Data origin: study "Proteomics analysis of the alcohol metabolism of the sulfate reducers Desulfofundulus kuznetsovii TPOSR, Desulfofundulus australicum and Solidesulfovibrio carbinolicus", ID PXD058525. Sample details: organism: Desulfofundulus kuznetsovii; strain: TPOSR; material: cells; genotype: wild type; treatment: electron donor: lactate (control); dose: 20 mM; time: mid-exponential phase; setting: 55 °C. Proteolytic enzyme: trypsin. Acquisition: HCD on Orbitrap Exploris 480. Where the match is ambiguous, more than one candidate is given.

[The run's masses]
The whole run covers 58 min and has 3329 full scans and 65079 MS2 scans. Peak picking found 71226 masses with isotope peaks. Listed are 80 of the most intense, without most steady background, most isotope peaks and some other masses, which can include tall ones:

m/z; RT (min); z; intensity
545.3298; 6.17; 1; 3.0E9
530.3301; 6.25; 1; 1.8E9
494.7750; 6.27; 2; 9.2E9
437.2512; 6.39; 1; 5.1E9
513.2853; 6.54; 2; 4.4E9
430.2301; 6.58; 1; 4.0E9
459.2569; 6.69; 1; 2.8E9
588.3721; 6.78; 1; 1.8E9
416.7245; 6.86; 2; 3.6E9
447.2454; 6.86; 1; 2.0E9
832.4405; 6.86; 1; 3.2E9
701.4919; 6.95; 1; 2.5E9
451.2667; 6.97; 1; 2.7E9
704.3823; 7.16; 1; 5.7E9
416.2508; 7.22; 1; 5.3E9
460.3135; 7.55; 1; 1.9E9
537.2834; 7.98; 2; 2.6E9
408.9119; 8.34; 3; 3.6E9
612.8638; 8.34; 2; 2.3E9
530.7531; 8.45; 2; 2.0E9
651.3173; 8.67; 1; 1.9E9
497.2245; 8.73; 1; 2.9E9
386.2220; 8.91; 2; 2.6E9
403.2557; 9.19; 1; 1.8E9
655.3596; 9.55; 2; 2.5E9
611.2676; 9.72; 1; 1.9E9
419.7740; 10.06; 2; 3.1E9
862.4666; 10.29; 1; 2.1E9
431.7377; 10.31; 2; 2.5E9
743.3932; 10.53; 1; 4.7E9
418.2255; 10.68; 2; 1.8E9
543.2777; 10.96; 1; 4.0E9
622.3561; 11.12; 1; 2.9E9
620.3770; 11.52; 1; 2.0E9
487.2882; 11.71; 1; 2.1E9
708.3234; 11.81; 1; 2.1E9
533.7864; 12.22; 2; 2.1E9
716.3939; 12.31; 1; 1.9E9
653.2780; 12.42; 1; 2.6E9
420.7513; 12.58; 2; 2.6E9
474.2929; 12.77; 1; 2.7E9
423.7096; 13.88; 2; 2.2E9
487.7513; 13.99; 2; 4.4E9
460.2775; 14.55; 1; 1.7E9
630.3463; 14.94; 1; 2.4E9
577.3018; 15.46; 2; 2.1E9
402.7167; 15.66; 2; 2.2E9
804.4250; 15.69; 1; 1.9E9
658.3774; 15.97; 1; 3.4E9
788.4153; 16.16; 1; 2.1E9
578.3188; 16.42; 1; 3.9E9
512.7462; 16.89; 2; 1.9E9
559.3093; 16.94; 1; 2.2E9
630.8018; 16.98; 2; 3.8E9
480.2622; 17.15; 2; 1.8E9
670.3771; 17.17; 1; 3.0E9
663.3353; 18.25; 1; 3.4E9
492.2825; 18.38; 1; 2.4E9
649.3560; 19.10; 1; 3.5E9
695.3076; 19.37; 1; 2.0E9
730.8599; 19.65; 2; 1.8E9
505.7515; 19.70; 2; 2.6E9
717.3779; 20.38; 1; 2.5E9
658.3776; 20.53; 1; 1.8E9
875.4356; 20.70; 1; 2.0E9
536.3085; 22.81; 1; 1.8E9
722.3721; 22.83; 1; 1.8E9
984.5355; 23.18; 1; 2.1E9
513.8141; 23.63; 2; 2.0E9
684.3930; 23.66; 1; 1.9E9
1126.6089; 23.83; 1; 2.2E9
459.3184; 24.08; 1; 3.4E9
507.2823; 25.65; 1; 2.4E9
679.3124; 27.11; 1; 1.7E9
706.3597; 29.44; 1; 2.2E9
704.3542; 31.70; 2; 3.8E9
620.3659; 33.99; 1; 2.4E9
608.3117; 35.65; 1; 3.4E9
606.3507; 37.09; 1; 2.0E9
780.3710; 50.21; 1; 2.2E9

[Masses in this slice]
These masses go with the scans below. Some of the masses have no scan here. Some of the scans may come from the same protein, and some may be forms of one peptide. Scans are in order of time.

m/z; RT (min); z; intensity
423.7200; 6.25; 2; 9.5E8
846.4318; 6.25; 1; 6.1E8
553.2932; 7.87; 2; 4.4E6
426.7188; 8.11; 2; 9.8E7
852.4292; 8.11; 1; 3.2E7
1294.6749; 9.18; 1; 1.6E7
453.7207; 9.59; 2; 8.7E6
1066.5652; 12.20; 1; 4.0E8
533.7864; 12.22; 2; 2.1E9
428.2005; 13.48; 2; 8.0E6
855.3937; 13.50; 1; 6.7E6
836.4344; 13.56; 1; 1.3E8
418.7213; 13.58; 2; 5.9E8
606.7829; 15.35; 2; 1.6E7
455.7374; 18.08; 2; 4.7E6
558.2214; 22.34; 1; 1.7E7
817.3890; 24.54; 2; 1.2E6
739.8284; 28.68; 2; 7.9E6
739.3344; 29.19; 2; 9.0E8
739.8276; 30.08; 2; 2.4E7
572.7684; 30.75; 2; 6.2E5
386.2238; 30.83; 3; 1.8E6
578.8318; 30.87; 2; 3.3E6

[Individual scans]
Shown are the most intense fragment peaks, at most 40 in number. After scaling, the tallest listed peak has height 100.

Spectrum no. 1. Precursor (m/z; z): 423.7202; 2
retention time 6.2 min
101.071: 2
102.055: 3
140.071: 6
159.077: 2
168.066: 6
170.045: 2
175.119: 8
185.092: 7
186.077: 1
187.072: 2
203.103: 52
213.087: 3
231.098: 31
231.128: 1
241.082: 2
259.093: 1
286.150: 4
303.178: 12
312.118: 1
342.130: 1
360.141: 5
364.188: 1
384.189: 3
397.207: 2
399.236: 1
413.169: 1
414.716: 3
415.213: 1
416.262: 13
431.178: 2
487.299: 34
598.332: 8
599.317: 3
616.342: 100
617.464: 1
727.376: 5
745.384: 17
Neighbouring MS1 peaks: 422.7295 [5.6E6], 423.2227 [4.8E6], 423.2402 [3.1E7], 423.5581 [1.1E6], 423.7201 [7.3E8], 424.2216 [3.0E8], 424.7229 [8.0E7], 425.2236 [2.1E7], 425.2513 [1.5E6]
Assigned peaks: y1 175.119, y2 303.178, y3 416.262, y4 487.299, y5 616.342, y6 745.384, b2 231.098, b3 360.141, b4 431.178, y2-17 286.150, y3-17 399.236, y5-18 598.332, y5-17 599.317, y6-18 727.376, y6-18^2 364.188, b2-18 213.087, b3-18 342.130, b4-18 413.169, a2 203.103, parent-18^2 414.716, EE-18 internal 241.082, EE internal 259.093, immonium Q 101.071, immonium E 102.055
Best candidate: TEEAIQR
Estimated probability: 98%
Other contenders: none
Source protein: Adenylylsulfate reductase subunit A (SAMN02745218_02689, A0A1M5D0T3, Desulfofundulus australicus)

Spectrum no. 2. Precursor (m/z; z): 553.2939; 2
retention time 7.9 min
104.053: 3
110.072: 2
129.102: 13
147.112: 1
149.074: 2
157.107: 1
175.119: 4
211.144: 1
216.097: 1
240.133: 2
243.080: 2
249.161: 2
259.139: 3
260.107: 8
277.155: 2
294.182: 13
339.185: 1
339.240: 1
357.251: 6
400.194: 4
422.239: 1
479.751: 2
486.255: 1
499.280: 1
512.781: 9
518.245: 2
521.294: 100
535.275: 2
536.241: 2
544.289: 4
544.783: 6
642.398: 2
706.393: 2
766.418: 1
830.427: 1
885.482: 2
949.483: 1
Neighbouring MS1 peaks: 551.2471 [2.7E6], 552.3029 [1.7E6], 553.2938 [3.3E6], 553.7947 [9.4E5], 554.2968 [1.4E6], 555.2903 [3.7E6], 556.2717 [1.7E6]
Assigned peaks: y1 175.119, y6 706.393, y8 949.483, b3 400.194, b7 830.427, y1-18 157.107, y2-17 259.139, y6-64 642.398, y8-64 885.482, b7-64 766.418, parent-64^2 521.294, parent-18^2 544.289, parent-17^2 544.783, immonium M 104.053
Best candidate: RQDLM(+15.99)GITR
Estimated probability: 70%
Other contenders: none
Source protein: Adenylylsulfate reductase subunit A (SAMN02745218_02689, A0A1M5D0T3, Desulfofundulus australicus), if the peptide is right

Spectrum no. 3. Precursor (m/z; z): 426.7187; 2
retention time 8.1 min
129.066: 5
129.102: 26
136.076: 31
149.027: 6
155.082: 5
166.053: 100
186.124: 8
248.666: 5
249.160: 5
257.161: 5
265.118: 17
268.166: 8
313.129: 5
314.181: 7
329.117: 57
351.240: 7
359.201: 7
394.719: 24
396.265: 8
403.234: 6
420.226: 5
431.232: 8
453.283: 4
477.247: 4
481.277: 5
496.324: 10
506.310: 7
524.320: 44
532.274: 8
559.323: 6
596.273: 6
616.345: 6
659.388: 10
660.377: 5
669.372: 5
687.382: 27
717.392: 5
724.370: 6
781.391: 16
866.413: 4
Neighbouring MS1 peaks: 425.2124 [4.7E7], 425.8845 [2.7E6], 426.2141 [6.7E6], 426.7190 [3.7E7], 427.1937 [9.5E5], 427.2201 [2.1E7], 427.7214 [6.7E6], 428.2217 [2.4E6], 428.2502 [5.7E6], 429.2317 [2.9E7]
Assigned peaks: y1 166.053, y2 329.117, y5 596.273, y6 724.370, y7 781.391, b2 129.066, b3 257.161, b4 314.181, b6 524.320, b7 687.382, y2-64 265.118, y5-64 532.274, y7-64 717.392, b6-18 506.310, b7-18 669.372, a6 496.324, a7 659.388, parent-64^2 394.719, GP internal 155.082, GK internal 186.124, GPI internal 268.166, GPIY internal 431.232, immonium Y 136.076
Best candidate: AGKGPIYM(+15.99)
Estimated probability: 99%
Other contenders: none
Source protein: Adenylylsulfate reductase subunit A (SAMN02745218_02689, A0A1M5D0T3, Desulfofundulus australicus)

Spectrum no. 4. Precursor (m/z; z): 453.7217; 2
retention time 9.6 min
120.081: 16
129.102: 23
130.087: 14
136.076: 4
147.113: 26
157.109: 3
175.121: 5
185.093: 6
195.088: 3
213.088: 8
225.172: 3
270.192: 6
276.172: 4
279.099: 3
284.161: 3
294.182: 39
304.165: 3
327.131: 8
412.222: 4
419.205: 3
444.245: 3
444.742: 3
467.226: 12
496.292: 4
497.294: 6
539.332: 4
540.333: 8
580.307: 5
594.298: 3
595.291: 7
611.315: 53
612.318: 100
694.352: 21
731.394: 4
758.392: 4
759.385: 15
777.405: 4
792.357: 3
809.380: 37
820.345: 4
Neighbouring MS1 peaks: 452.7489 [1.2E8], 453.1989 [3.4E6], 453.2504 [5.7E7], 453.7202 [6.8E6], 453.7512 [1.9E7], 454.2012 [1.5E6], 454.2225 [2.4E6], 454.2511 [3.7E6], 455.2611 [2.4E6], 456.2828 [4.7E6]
Assigned peaks: y1 175.121, y2 304.165, y3 467.226, y4 580.307, y5 694.352, y6 809.380, b2 213.088, b3 327.131, y1-18 157.109, y6-17 792.357, a2 185.093, immonium Y 136.076
Best candidate: PDNIYER
Estimated probability: 99%
Other contenders: none
Source protein: Adenylylsulfate reductase subunit A (SAMN02745218_02689, A0A1M5D0T3, Desulfofundulus australicus)

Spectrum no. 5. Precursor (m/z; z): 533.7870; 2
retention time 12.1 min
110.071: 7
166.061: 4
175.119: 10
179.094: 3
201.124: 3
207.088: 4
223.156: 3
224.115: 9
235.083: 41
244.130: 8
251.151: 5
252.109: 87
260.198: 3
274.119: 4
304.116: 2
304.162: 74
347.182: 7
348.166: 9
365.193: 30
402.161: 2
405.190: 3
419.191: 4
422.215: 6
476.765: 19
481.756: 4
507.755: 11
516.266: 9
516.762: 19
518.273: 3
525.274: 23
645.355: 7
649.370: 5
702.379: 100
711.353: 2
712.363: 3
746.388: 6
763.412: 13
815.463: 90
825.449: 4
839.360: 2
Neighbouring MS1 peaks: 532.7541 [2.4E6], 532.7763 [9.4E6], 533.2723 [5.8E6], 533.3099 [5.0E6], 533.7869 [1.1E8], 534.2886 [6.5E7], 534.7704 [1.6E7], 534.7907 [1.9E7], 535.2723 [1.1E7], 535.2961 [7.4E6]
Assigned peaks: y1 175.119, y2 304.162, y3 419.191, y5 645.355, y6 702.379, y7 815.463, y8^2 476.765, b2 252.109, b3 365.193, b4 422.215, b7 763.412, y3-17 402.161, b2-17 235.083, b3-18 347.182, b3-17 348.166, b4-17 405.190, b5-17 518.273, b7-17 746.388, a2 224.115, parent-17^2 525.274, HL-28 internal 223.156, HL internal 251.151, immonium H 110.071
Best candidate: NHLGLIDER
Estimated probability: 99%
Other contenders: none
Source protein: Adenylylsulfate reductase subunit A (SAMN02745218_02689, A0A1M5D0T3, Desulfofundulus australicus)

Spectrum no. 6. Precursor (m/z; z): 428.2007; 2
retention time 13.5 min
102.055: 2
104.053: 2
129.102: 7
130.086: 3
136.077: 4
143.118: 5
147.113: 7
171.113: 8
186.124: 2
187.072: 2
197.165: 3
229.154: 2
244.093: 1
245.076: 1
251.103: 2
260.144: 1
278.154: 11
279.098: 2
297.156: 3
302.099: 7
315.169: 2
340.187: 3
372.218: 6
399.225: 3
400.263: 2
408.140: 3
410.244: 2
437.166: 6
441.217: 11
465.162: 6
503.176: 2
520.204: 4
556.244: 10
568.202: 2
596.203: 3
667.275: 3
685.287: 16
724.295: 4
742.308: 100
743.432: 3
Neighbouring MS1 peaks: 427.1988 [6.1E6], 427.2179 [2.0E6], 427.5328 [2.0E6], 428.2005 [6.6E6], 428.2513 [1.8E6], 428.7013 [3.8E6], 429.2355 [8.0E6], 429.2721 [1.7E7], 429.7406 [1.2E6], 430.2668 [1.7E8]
Assigned peaks: y1 147.113, y2 278.154, y3 441.217, y4 556.244, y5 685.287, y6 742.308, b2 171.113, y1-18 129.102, y1-17 130.086, y2-18 260.144, y5-18 667.275, y6-18 724.295, a2 143.118, GE internal 187.072, ED internal 245.076, DY-28 internal 251.103, DY internal 279.098, GED internal 302.099, EDY internal 408.140, GEDY internal 465.162, immonium E 102.055, immonium M 104.053, immonium Y 136.077
Best candidate: LGEDYMK
Estimated probability: 99%
Other contenders: none
Source protein: Adenylylsulfate reductase subunit A (SAMN02745218_02689, A0A1M5D0T3, Desulfofundulus australicus)

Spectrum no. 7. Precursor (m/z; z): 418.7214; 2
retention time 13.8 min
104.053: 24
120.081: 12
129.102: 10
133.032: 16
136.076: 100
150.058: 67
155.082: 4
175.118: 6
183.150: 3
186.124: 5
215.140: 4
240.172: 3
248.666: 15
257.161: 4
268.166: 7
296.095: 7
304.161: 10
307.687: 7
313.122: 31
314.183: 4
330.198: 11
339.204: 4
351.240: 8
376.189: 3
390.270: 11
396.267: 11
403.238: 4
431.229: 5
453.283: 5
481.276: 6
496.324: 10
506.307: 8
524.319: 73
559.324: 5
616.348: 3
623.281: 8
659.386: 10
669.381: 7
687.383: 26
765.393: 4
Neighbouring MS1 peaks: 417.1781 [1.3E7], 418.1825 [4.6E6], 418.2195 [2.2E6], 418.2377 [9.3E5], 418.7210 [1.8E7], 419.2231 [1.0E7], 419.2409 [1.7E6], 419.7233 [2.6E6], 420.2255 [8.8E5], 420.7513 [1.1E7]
Against scan 3, this peptide measures about 15.99 Da lighter. The peaks in common include scan 3's b3, b4, b6 and b7. Shifted by that mass: that scan's y1 to 150.058, y2 to 313.122, y7 to 765.393.
Assigned peaks: y1 150.058, y2 313.122, y7 765.393, b3 257.161, b4 314.183, b6 524.319, b7 687.383, b6-18 506.307, a6 496.324, a7 659.386, GP internal 155.082, GK internal 186.124, GPI internal 268.166, GPIY internal 431.229, immonium M 104.053, immonium Y 136.076
Best candidate: AGKGPIYM
Estimated probability: 98%
Other contenders: none
Source protein: Adenylylsulfate reductase subunit A (SAMN02745218_02689, A0A1M5D0T3, Desulfofundulus australicus)

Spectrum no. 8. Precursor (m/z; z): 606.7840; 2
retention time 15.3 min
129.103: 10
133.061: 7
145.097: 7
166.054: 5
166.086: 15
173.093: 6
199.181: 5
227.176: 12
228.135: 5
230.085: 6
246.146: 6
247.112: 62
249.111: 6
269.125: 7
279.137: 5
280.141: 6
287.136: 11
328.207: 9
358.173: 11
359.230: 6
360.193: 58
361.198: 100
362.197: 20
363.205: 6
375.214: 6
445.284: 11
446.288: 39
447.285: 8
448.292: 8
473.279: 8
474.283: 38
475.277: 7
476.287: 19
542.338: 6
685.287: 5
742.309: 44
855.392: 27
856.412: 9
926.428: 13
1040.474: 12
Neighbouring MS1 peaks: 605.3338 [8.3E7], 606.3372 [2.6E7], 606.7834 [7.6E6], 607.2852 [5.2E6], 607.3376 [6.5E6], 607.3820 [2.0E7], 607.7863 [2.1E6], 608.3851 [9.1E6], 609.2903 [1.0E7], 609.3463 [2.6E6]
Assigned peaks: y5 685.287, y6 742.309, y7 855.392, y8 926.428, y9 1040.474, b2 173.093, b3 287.136, b4 358.173, y1-18 129.103, b3-18 269.125, a2 145.097
Best candidate: ATNALGEDYMK
Estimated probability: 99%
Other contenders: none
Source protein: Adenylylsulfate reductase subunit A (SAMN02745218_02689, A0A1M5D0T3, Desulfofundulus australicus)

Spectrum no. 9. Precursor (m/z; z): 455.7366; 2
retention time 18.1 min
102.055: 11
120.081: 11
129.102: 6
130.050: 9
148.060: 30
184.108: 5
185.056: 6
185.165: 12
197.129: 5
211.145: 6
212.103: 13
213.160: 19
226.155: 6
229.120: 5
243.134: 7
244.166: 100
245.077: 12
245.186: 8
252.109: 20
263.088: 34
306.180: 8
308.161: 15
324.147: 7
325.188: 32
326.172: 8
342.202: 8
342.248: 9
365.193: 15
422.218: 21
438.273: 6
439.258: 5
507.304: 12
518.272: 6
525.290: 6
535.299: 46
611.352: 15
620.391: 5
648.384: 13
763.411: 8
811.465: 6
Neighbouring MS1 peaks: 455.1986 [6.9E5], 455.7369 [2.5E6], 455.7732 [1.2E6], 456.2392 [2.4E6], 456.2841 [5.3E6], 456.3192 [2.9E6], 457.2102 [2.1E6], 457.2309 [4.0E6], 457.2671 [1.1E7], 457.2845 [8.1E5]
Relative to scan 5, this peptide measures about 156.10 Da lighter. Recurring here: that scan's b2, b3, b4 and b7. Shifted by that mass: scan 5's y2 to 148.060 (y1 here), y3 to 263.088 (y2 here).
Assigned peaks: y1 148.060, y2 263.088, b2 252.109, b3 365.193, b4 422.218, b5 535.299, b6 648.384, b7 763.411, y1-18 130.050, y2-18 245.077, b5-17 518.272, a5 507.304, a6 620.391, LID internal 342.202, immonium E 102.055
Best candidate: NHLGLIDE
Estimated probability: 99%
Other contenders: none
Source protein: Adenylylsulfate reductase subunit A (SAMN02745218_02689, A0A1M5D0T3, Desulfofundulus australicus)

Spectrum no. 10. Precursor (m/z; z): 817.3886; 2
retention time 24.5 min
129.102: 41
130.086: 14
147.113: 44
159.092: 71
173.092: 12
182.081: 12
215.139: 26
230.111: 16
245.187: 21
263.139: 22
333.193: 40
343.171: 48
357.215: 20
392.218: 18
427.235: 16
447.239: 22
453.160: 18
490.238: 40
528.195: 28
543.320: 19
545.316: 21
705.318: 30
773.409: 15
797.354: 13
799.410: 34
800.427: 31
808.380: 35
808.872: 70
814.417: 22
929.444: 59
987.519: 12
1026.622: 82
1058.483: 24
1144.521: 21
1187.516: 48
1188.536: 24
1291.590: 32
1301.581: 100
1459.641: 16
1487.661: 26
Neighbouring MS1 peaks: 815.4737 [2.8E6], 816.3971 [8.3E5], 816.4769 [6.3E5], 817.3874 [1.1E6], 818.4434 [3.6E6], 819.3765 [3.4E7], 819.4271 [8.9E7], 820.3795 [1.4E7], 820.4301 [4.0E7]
Assigned peaks: y1 147.113, y2 333.193, y3 447.239, y5 705.318, y9 1144.521, y10 1291.590, b3 343.171, b4 490.238, b7 814.417, b8 929.444, b9 1058.483, b10 1187.516, b11 1301.581, b12 1487.661, y1-18 129.102, y1-17 130.086, y12-18 1459.641, parent-18^2 808.380, parent-17^2 808.872, immonium W 159.092
Best candidate: RADFPNLDEENWK
Estimated probability: 99%
Other contenders: none
Source protein: a variant or close relative of Adenylylsulfate reductase subunit A (SAMN02745218_02689, A0A1M5D0T3, Desulfofundulus australicus)

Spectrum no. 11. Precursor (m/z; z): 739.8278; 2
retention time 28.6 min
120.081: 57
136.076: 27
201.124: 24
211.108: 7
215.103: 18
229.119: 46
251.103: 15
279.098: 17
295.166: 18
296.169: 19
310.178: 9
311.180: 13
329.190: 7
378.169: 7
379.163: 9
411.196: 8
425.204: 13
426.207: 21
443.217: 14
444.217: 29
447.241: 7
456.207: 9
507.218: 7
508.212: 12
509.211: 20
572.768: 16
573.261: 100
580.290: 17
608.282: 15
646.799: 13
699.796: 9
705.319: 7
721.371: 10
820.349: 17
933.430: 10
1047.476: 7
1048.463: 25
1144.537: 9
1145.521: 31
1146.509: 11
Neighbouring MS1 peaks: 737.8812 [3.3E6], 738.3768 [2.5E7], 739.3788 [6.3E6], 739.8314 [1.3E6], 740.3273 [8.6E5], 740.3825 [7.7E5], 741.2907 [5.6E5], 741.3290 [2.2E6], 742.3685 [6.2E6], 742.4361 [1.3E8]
Assigned peaks: y3 447.241, y5 705.319, y6 820.349, y7 933.430, y8 1048.463, y9 1145.521, y9^2 573.261, y10^2 646.799, immonium F 120.081
Best candidate: ADFPN(+0.98)LDEENWK
Estimated probability: 95%
Other contenders: none
Source protein: a variant or close relative of Adenylylsulfate reductase subunit A (SAMN02745218_02689, A0A1M5D0T3, Desulfofundulus australicus)

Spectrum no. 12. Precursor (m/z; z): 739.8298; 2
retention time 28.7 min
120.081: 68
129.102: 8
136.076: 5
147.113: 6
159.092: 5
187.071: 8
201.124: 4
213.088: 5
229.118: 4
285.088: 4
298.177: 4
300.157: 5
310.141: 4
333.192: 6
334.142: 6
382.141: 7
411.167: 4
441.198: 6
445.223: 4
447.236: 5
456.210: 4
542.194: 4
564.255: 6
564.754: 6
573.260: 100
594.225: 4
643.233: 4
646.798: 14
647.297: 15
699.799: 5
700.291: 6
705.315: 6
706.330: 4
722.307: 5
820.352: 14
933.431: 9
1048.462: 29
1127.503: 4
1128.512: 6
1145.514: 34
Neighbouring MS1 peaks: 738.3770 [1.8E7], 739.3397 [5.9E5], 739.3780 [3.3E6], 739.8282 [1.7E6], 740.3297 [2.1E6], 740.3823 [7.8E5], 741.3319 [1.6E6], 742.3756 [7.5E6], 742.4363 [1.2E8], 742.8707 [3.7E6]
Same precursor as scan 11 and at about the same time. The peaks in common include scan 11's y3, y5, y6, y7, y8, y9, y9^2 and y10^2.
Assigned peaks: y1 147.113, y2 333.192, y3 447.236, y5 705.315, y6 820.352, y7 933.431, y8 1048.462, y9 1145.514, y9^2 573.260, y10^2 646.798, b2 187.071, b3 334.142, y1-18 129.102, y9-18 1127.503, y9-18^2 564.255, y9-17^2 564.754, N(+0.98)L-28 internal 201.124, PN(+0.98) internal 213.088, N(+0.98)L internal 229.118, PN(+0.98)LD internal 441.198, immonium F 120.081, immonium W 159.092, y10^2 iso1 647.297
Best candidate: ADFPN(+0.98)LDEENWK
Estimated probability: 99%
Other contenders: none
Source protein: a variant or close relative of Adenylylsulfate reductase subunit A (SAMN02745218_02689, A0A1M5D0T3, Desulfofundulus australicus)

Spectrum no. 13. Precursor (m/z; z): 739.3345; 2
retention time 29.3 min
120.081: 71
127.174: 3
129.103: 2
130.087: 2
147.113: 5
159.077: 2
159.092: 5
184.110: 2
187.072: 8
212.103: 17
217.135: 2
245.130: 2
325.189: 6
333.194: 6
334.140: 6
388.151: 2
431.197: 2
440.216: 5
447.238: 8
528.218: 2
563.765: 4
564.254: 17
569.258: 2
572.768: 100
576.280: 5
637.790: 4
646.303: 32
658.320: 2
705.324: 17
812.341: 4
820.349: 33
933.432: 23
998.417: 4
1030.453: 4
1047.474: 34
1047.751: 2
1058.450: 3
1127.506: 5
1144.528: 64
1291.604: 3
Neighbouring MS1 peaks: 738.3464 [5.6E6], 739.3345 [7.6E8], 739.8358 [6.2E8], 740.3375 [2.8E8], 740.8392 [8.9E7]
Against scan 11, this peptide measures about 0.99 Da lighter. Recurring here: scan 11's y3, y5, y6 and y7. Shifted by that mass, divided by the ion's charge: scan 11's y8 to 1047.474, y9 to 1144.528, y9^2 to 572.768, y10^2 to 646.303.
Assigned peaks: y1 147.113, y2 333.194, y3 447.238, y4 576.280, y5 705.324, y6 820.349, y7 933.432, y8 1047.474, y9 1144.528, y9^2 572.768, y10 1291.604, y10^2 646.303, b2 187.072, b3 334.140, b4 431.197, b6 658.320, y1-18 129.103, y1-17 130.087, y8-17 1030.453, y9-17 1127.506, y9-18^2 563.765, y9-17^2 564.254, y10-17^2 637.790, a2 159.077, PN-28 internal 184.110, PN internal 212.103, FP-28 internal 217.135, FP internal 245.130, PNL internal 325.189, PNLD internal 440.216, PNLDE internal 569.258, immonium F 120.081, immonium W 159.092
Best candidate: ADFPNLDEENWK
Estimated probability: 99%
Other contenders: none
Source protein: a variant or close relative of Adenylylsulfate reductase subunit A (SAMN02745218_02689, A0A1M5D0T3, Desulfofundulus australicus)

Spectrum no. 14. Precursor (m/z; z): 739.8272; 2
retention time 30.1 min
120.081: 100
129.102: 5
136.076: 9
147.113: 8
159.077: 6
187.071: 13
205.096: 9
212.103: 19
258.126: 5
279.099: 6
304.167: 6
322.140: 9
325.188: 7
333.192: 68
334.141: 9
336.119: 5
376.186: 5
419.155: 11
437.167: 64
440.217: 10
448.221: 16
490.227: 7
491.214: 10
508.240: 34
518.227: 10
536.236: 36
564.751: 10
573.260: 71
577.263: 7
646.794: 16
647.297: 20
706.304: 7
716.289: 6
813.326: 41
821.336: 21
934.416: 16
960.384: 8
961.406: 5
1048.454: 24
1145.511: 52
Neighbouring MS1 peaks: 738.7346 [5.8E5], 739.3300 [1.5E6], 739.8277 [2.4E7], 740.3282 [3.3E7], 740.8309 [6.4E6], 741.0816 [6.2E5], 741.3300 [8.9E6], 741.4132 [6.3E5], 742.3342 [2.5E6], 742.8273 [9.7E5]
Same precursor as scan 11. A modification may sit on another residue here, which would move the fragments between the two sites. Recurring here: scan 11's y8, y9, y9^2 and y10^2.
Assigned peaks: y1 147.113, y2 333.192, y3 448.221, y4 577.263, y5 706.304, y6 821.336, y7 934.416, y8 1048.454, y9 1145.511, y9^2 573.260, y10^2 646.794, b2 187.071, b3 334.141, y1-18 129.102, y9-17^2 564.751, a2 159.077, PN internal 212.103, PNL internal 325.188, PNLD internal 440.217, immonium F 120.081, y10^2 iso1 647.297
Best candidate: ADFPNLDEEN(+0.98)WK
Estimated probability: 99%
Other contenders: none
Source protein: a variant or close relative of Adenylylsulfate reductase subunit A (SAMN02745218_02689, A0A1M5D0T3, Desulfofundulus australicus)

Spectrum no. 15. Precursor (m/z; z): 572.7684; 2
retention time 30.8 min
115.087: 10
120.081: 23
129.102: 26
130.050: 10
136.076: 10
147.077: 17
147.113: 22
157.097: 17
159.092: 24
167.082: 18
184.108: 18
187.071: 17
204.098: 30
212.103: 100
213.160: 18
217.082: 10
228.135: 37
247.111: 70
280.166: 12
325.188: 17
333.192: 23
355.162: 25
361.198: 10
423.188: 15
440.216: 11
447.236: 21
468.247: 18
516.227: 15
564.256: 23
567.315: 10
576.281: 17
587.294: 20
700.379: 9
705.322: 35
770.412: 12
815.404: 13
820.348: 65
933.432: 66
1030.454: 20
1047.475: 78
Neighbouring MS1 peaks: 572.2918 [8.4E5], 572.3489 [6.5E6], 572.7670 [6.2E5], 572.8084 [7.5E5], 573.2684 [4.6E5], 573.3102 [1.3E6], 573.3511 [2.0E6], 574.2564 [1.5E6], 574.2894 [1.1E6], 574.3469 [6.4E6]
Compared with scan 13, this peptide measures about 333.13 Da lighter. The peaks in common include scan 13's y1, y2, y3, y4, y5, y6, y7 and y8. Shifted by that mass: that scan's b6 to 325.188 (b3 here).
Assigned peaks: y1 147.113, y2 333.192, y3 447.236, y4 576.281, y5 705.322, y6 820.348, y7 933.432, y8 1047.475, b2 212.103, b3 325.188, b4 440.216, y1-18 129.102, y8-17 1030.454, b4-17 423.188, a2 184.108, parent-17^2 564.256, NL internal 228.135, immonium W 159.092
Best candidate: PNLDEENWK
Estimated probability: 99%
Other contenders: none
Source protein: a variant or close relative of Adenylylsulfate reductase subunit A (SAMN02745218_02689, A0A1M5D0T3, Desulfofundulus australicus)

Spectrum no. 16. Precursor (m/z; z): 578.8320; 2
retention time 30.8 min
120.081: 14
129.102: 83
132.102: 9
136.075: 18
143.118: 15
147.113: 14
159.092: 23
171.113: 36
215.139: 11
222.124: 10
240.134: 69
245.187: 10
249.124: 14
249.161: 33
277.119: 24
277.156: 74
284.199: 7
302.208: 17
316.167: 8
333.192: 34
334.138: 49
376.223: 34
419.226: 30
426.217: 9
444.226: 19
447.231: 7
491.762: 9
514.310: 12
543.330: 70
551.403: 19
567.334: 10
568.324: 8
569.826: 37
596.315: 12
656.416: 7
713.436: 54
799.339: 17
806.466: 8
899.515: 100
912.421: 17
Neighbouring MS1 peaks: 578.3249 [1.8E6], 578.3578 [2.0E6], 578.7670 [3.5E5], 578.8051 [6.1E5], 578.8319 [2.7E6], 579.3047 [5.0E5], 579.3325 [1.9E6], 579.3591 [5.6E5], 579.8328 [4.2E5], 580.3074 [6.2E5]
Assigned peaks: y1 147.113, y2 333.192, y4 543.330, y5 656.416, y6 713.436, y7 899.515, y8^2 514.310, b3 444.226, y1-18 129.102, y2-17 316.167, b2-18 240.134, b3-18 426.217, b5-18 596.315, parent-18^2 569.826, GL-28 internal 143.118, GL internal 171.113, immonium W 159.092
Best candidate: EKWGLPIWK
Estimated probability: 99%
Other contenders: none
Source protein: Adenylylsulfate reductase subunit A (SAMN02745218_02689, A0A1M5D0T3, Desulfofundulus australicus)

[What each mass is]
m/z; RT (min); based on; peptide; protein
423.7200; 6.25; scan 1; TEEAIQR; Adenylylsulfate reductase subunit A (A0A1M5D0T3)
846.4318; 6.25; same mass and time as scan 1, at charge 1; TEEAIQR; Adenylylsulfate reductase subunit A (A0A1M5D0T3)
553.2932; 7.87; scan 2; RQDLM(+15.99)GITR (uncertain); Adenylylsulfate reductase subunit A (A0A1M5D0T3), if the peptide is right
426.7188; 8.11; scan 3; AGKGPIYM(+15.99); Adenylylsulfate reductase subunit A (A0A1M5D0T3)
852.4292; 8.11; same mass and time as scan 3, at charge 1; AGKGPIYM(+15.99); Adenylylsulfate reductase subunit A (A0A1M5D0T3)
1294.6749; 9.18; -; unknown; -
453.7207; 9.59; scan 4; PDNIYER; Adenylylsulfate reductase subunit A (A0A1M5D0T3)
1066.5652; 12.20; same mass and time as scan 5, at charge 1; NHLGLIDER; Adenylylsulfate reductase subunit A (A0A1M5D0T3)
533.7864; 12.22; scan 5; NHLGLIDER; Adenylylsulfate reductase subunit A (A0A1M5D0T3)
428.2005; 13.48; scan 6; LGEDYMK; Adenylylsulfate reductase subunit A (A0A1M5D0T3)
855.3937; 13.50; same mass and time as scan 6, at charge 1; LGEDYMK; Adenylylsulfate reductase subunit A (A0A1M5D0T3)
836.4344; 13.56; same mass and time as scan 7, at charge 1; AGKGPIYM; Adenylylsulfate reductase subunit A (A0A1M5D0T3)
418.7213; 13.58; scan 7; AGKGPIYM; Adenylylsulfate reductase subunit A (A0A1M5D0T3)
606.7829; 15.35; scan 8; ATNALGEDYMK; Adenylylsulfate reductase subunit A (A0A1M5D0T3)
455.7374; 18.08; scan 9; NHLGLIDE; Adenylylsulfate reductase subunit A (A0A1M5D0T3)
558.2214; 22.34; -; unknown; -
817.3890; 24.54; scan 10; RADFPNLDEENWK; a variant or close relative of Adenylylsulfate reductase subunit A (A0A1M5D0T3)
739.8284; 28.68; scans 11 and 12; ADFPN(+0.98)LDEENWK; a variant or close relative of Adenylylsulfate reductase subunit A (A0A1M5D0T3)
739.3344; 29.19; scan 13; ADFPNLDEENWK; a variant or close relative of Adenylylsulfate reductase subunit A (A0A1M5D0T3)
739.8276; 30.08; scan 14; ADFPNLDEEN(+0.98)WK; a variant or close relative of Adenylylsulfate reductase subunit A (A0A1M5D0T3)
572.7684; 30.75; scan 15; PNLDEENWK; a variant or close relative of Adenylylsulfate reductase subunit A (A0A1M5D0T3)
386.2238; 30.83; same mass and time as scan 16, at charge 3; EKWGLPIWK; Adenylylsulfate reductase subunit A (A0A1M5D0T3)
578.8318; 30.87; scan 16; EKWGLPIWK; Adenylylsulfate reductase subunit A (A0A1M5D0T3)

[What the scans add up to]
- Scans 1, 3, 4, 5, 6, 7, 8, 9, 10, 11, 12, 13, 14, 15 and 16: 11 peptides of Adenylylsulfate reductase subunit A (SAMN02745218_02689, A0A1M5D0T3, Desulfofundulus australicus) or of its close relatives. Scan 2 may belong here too.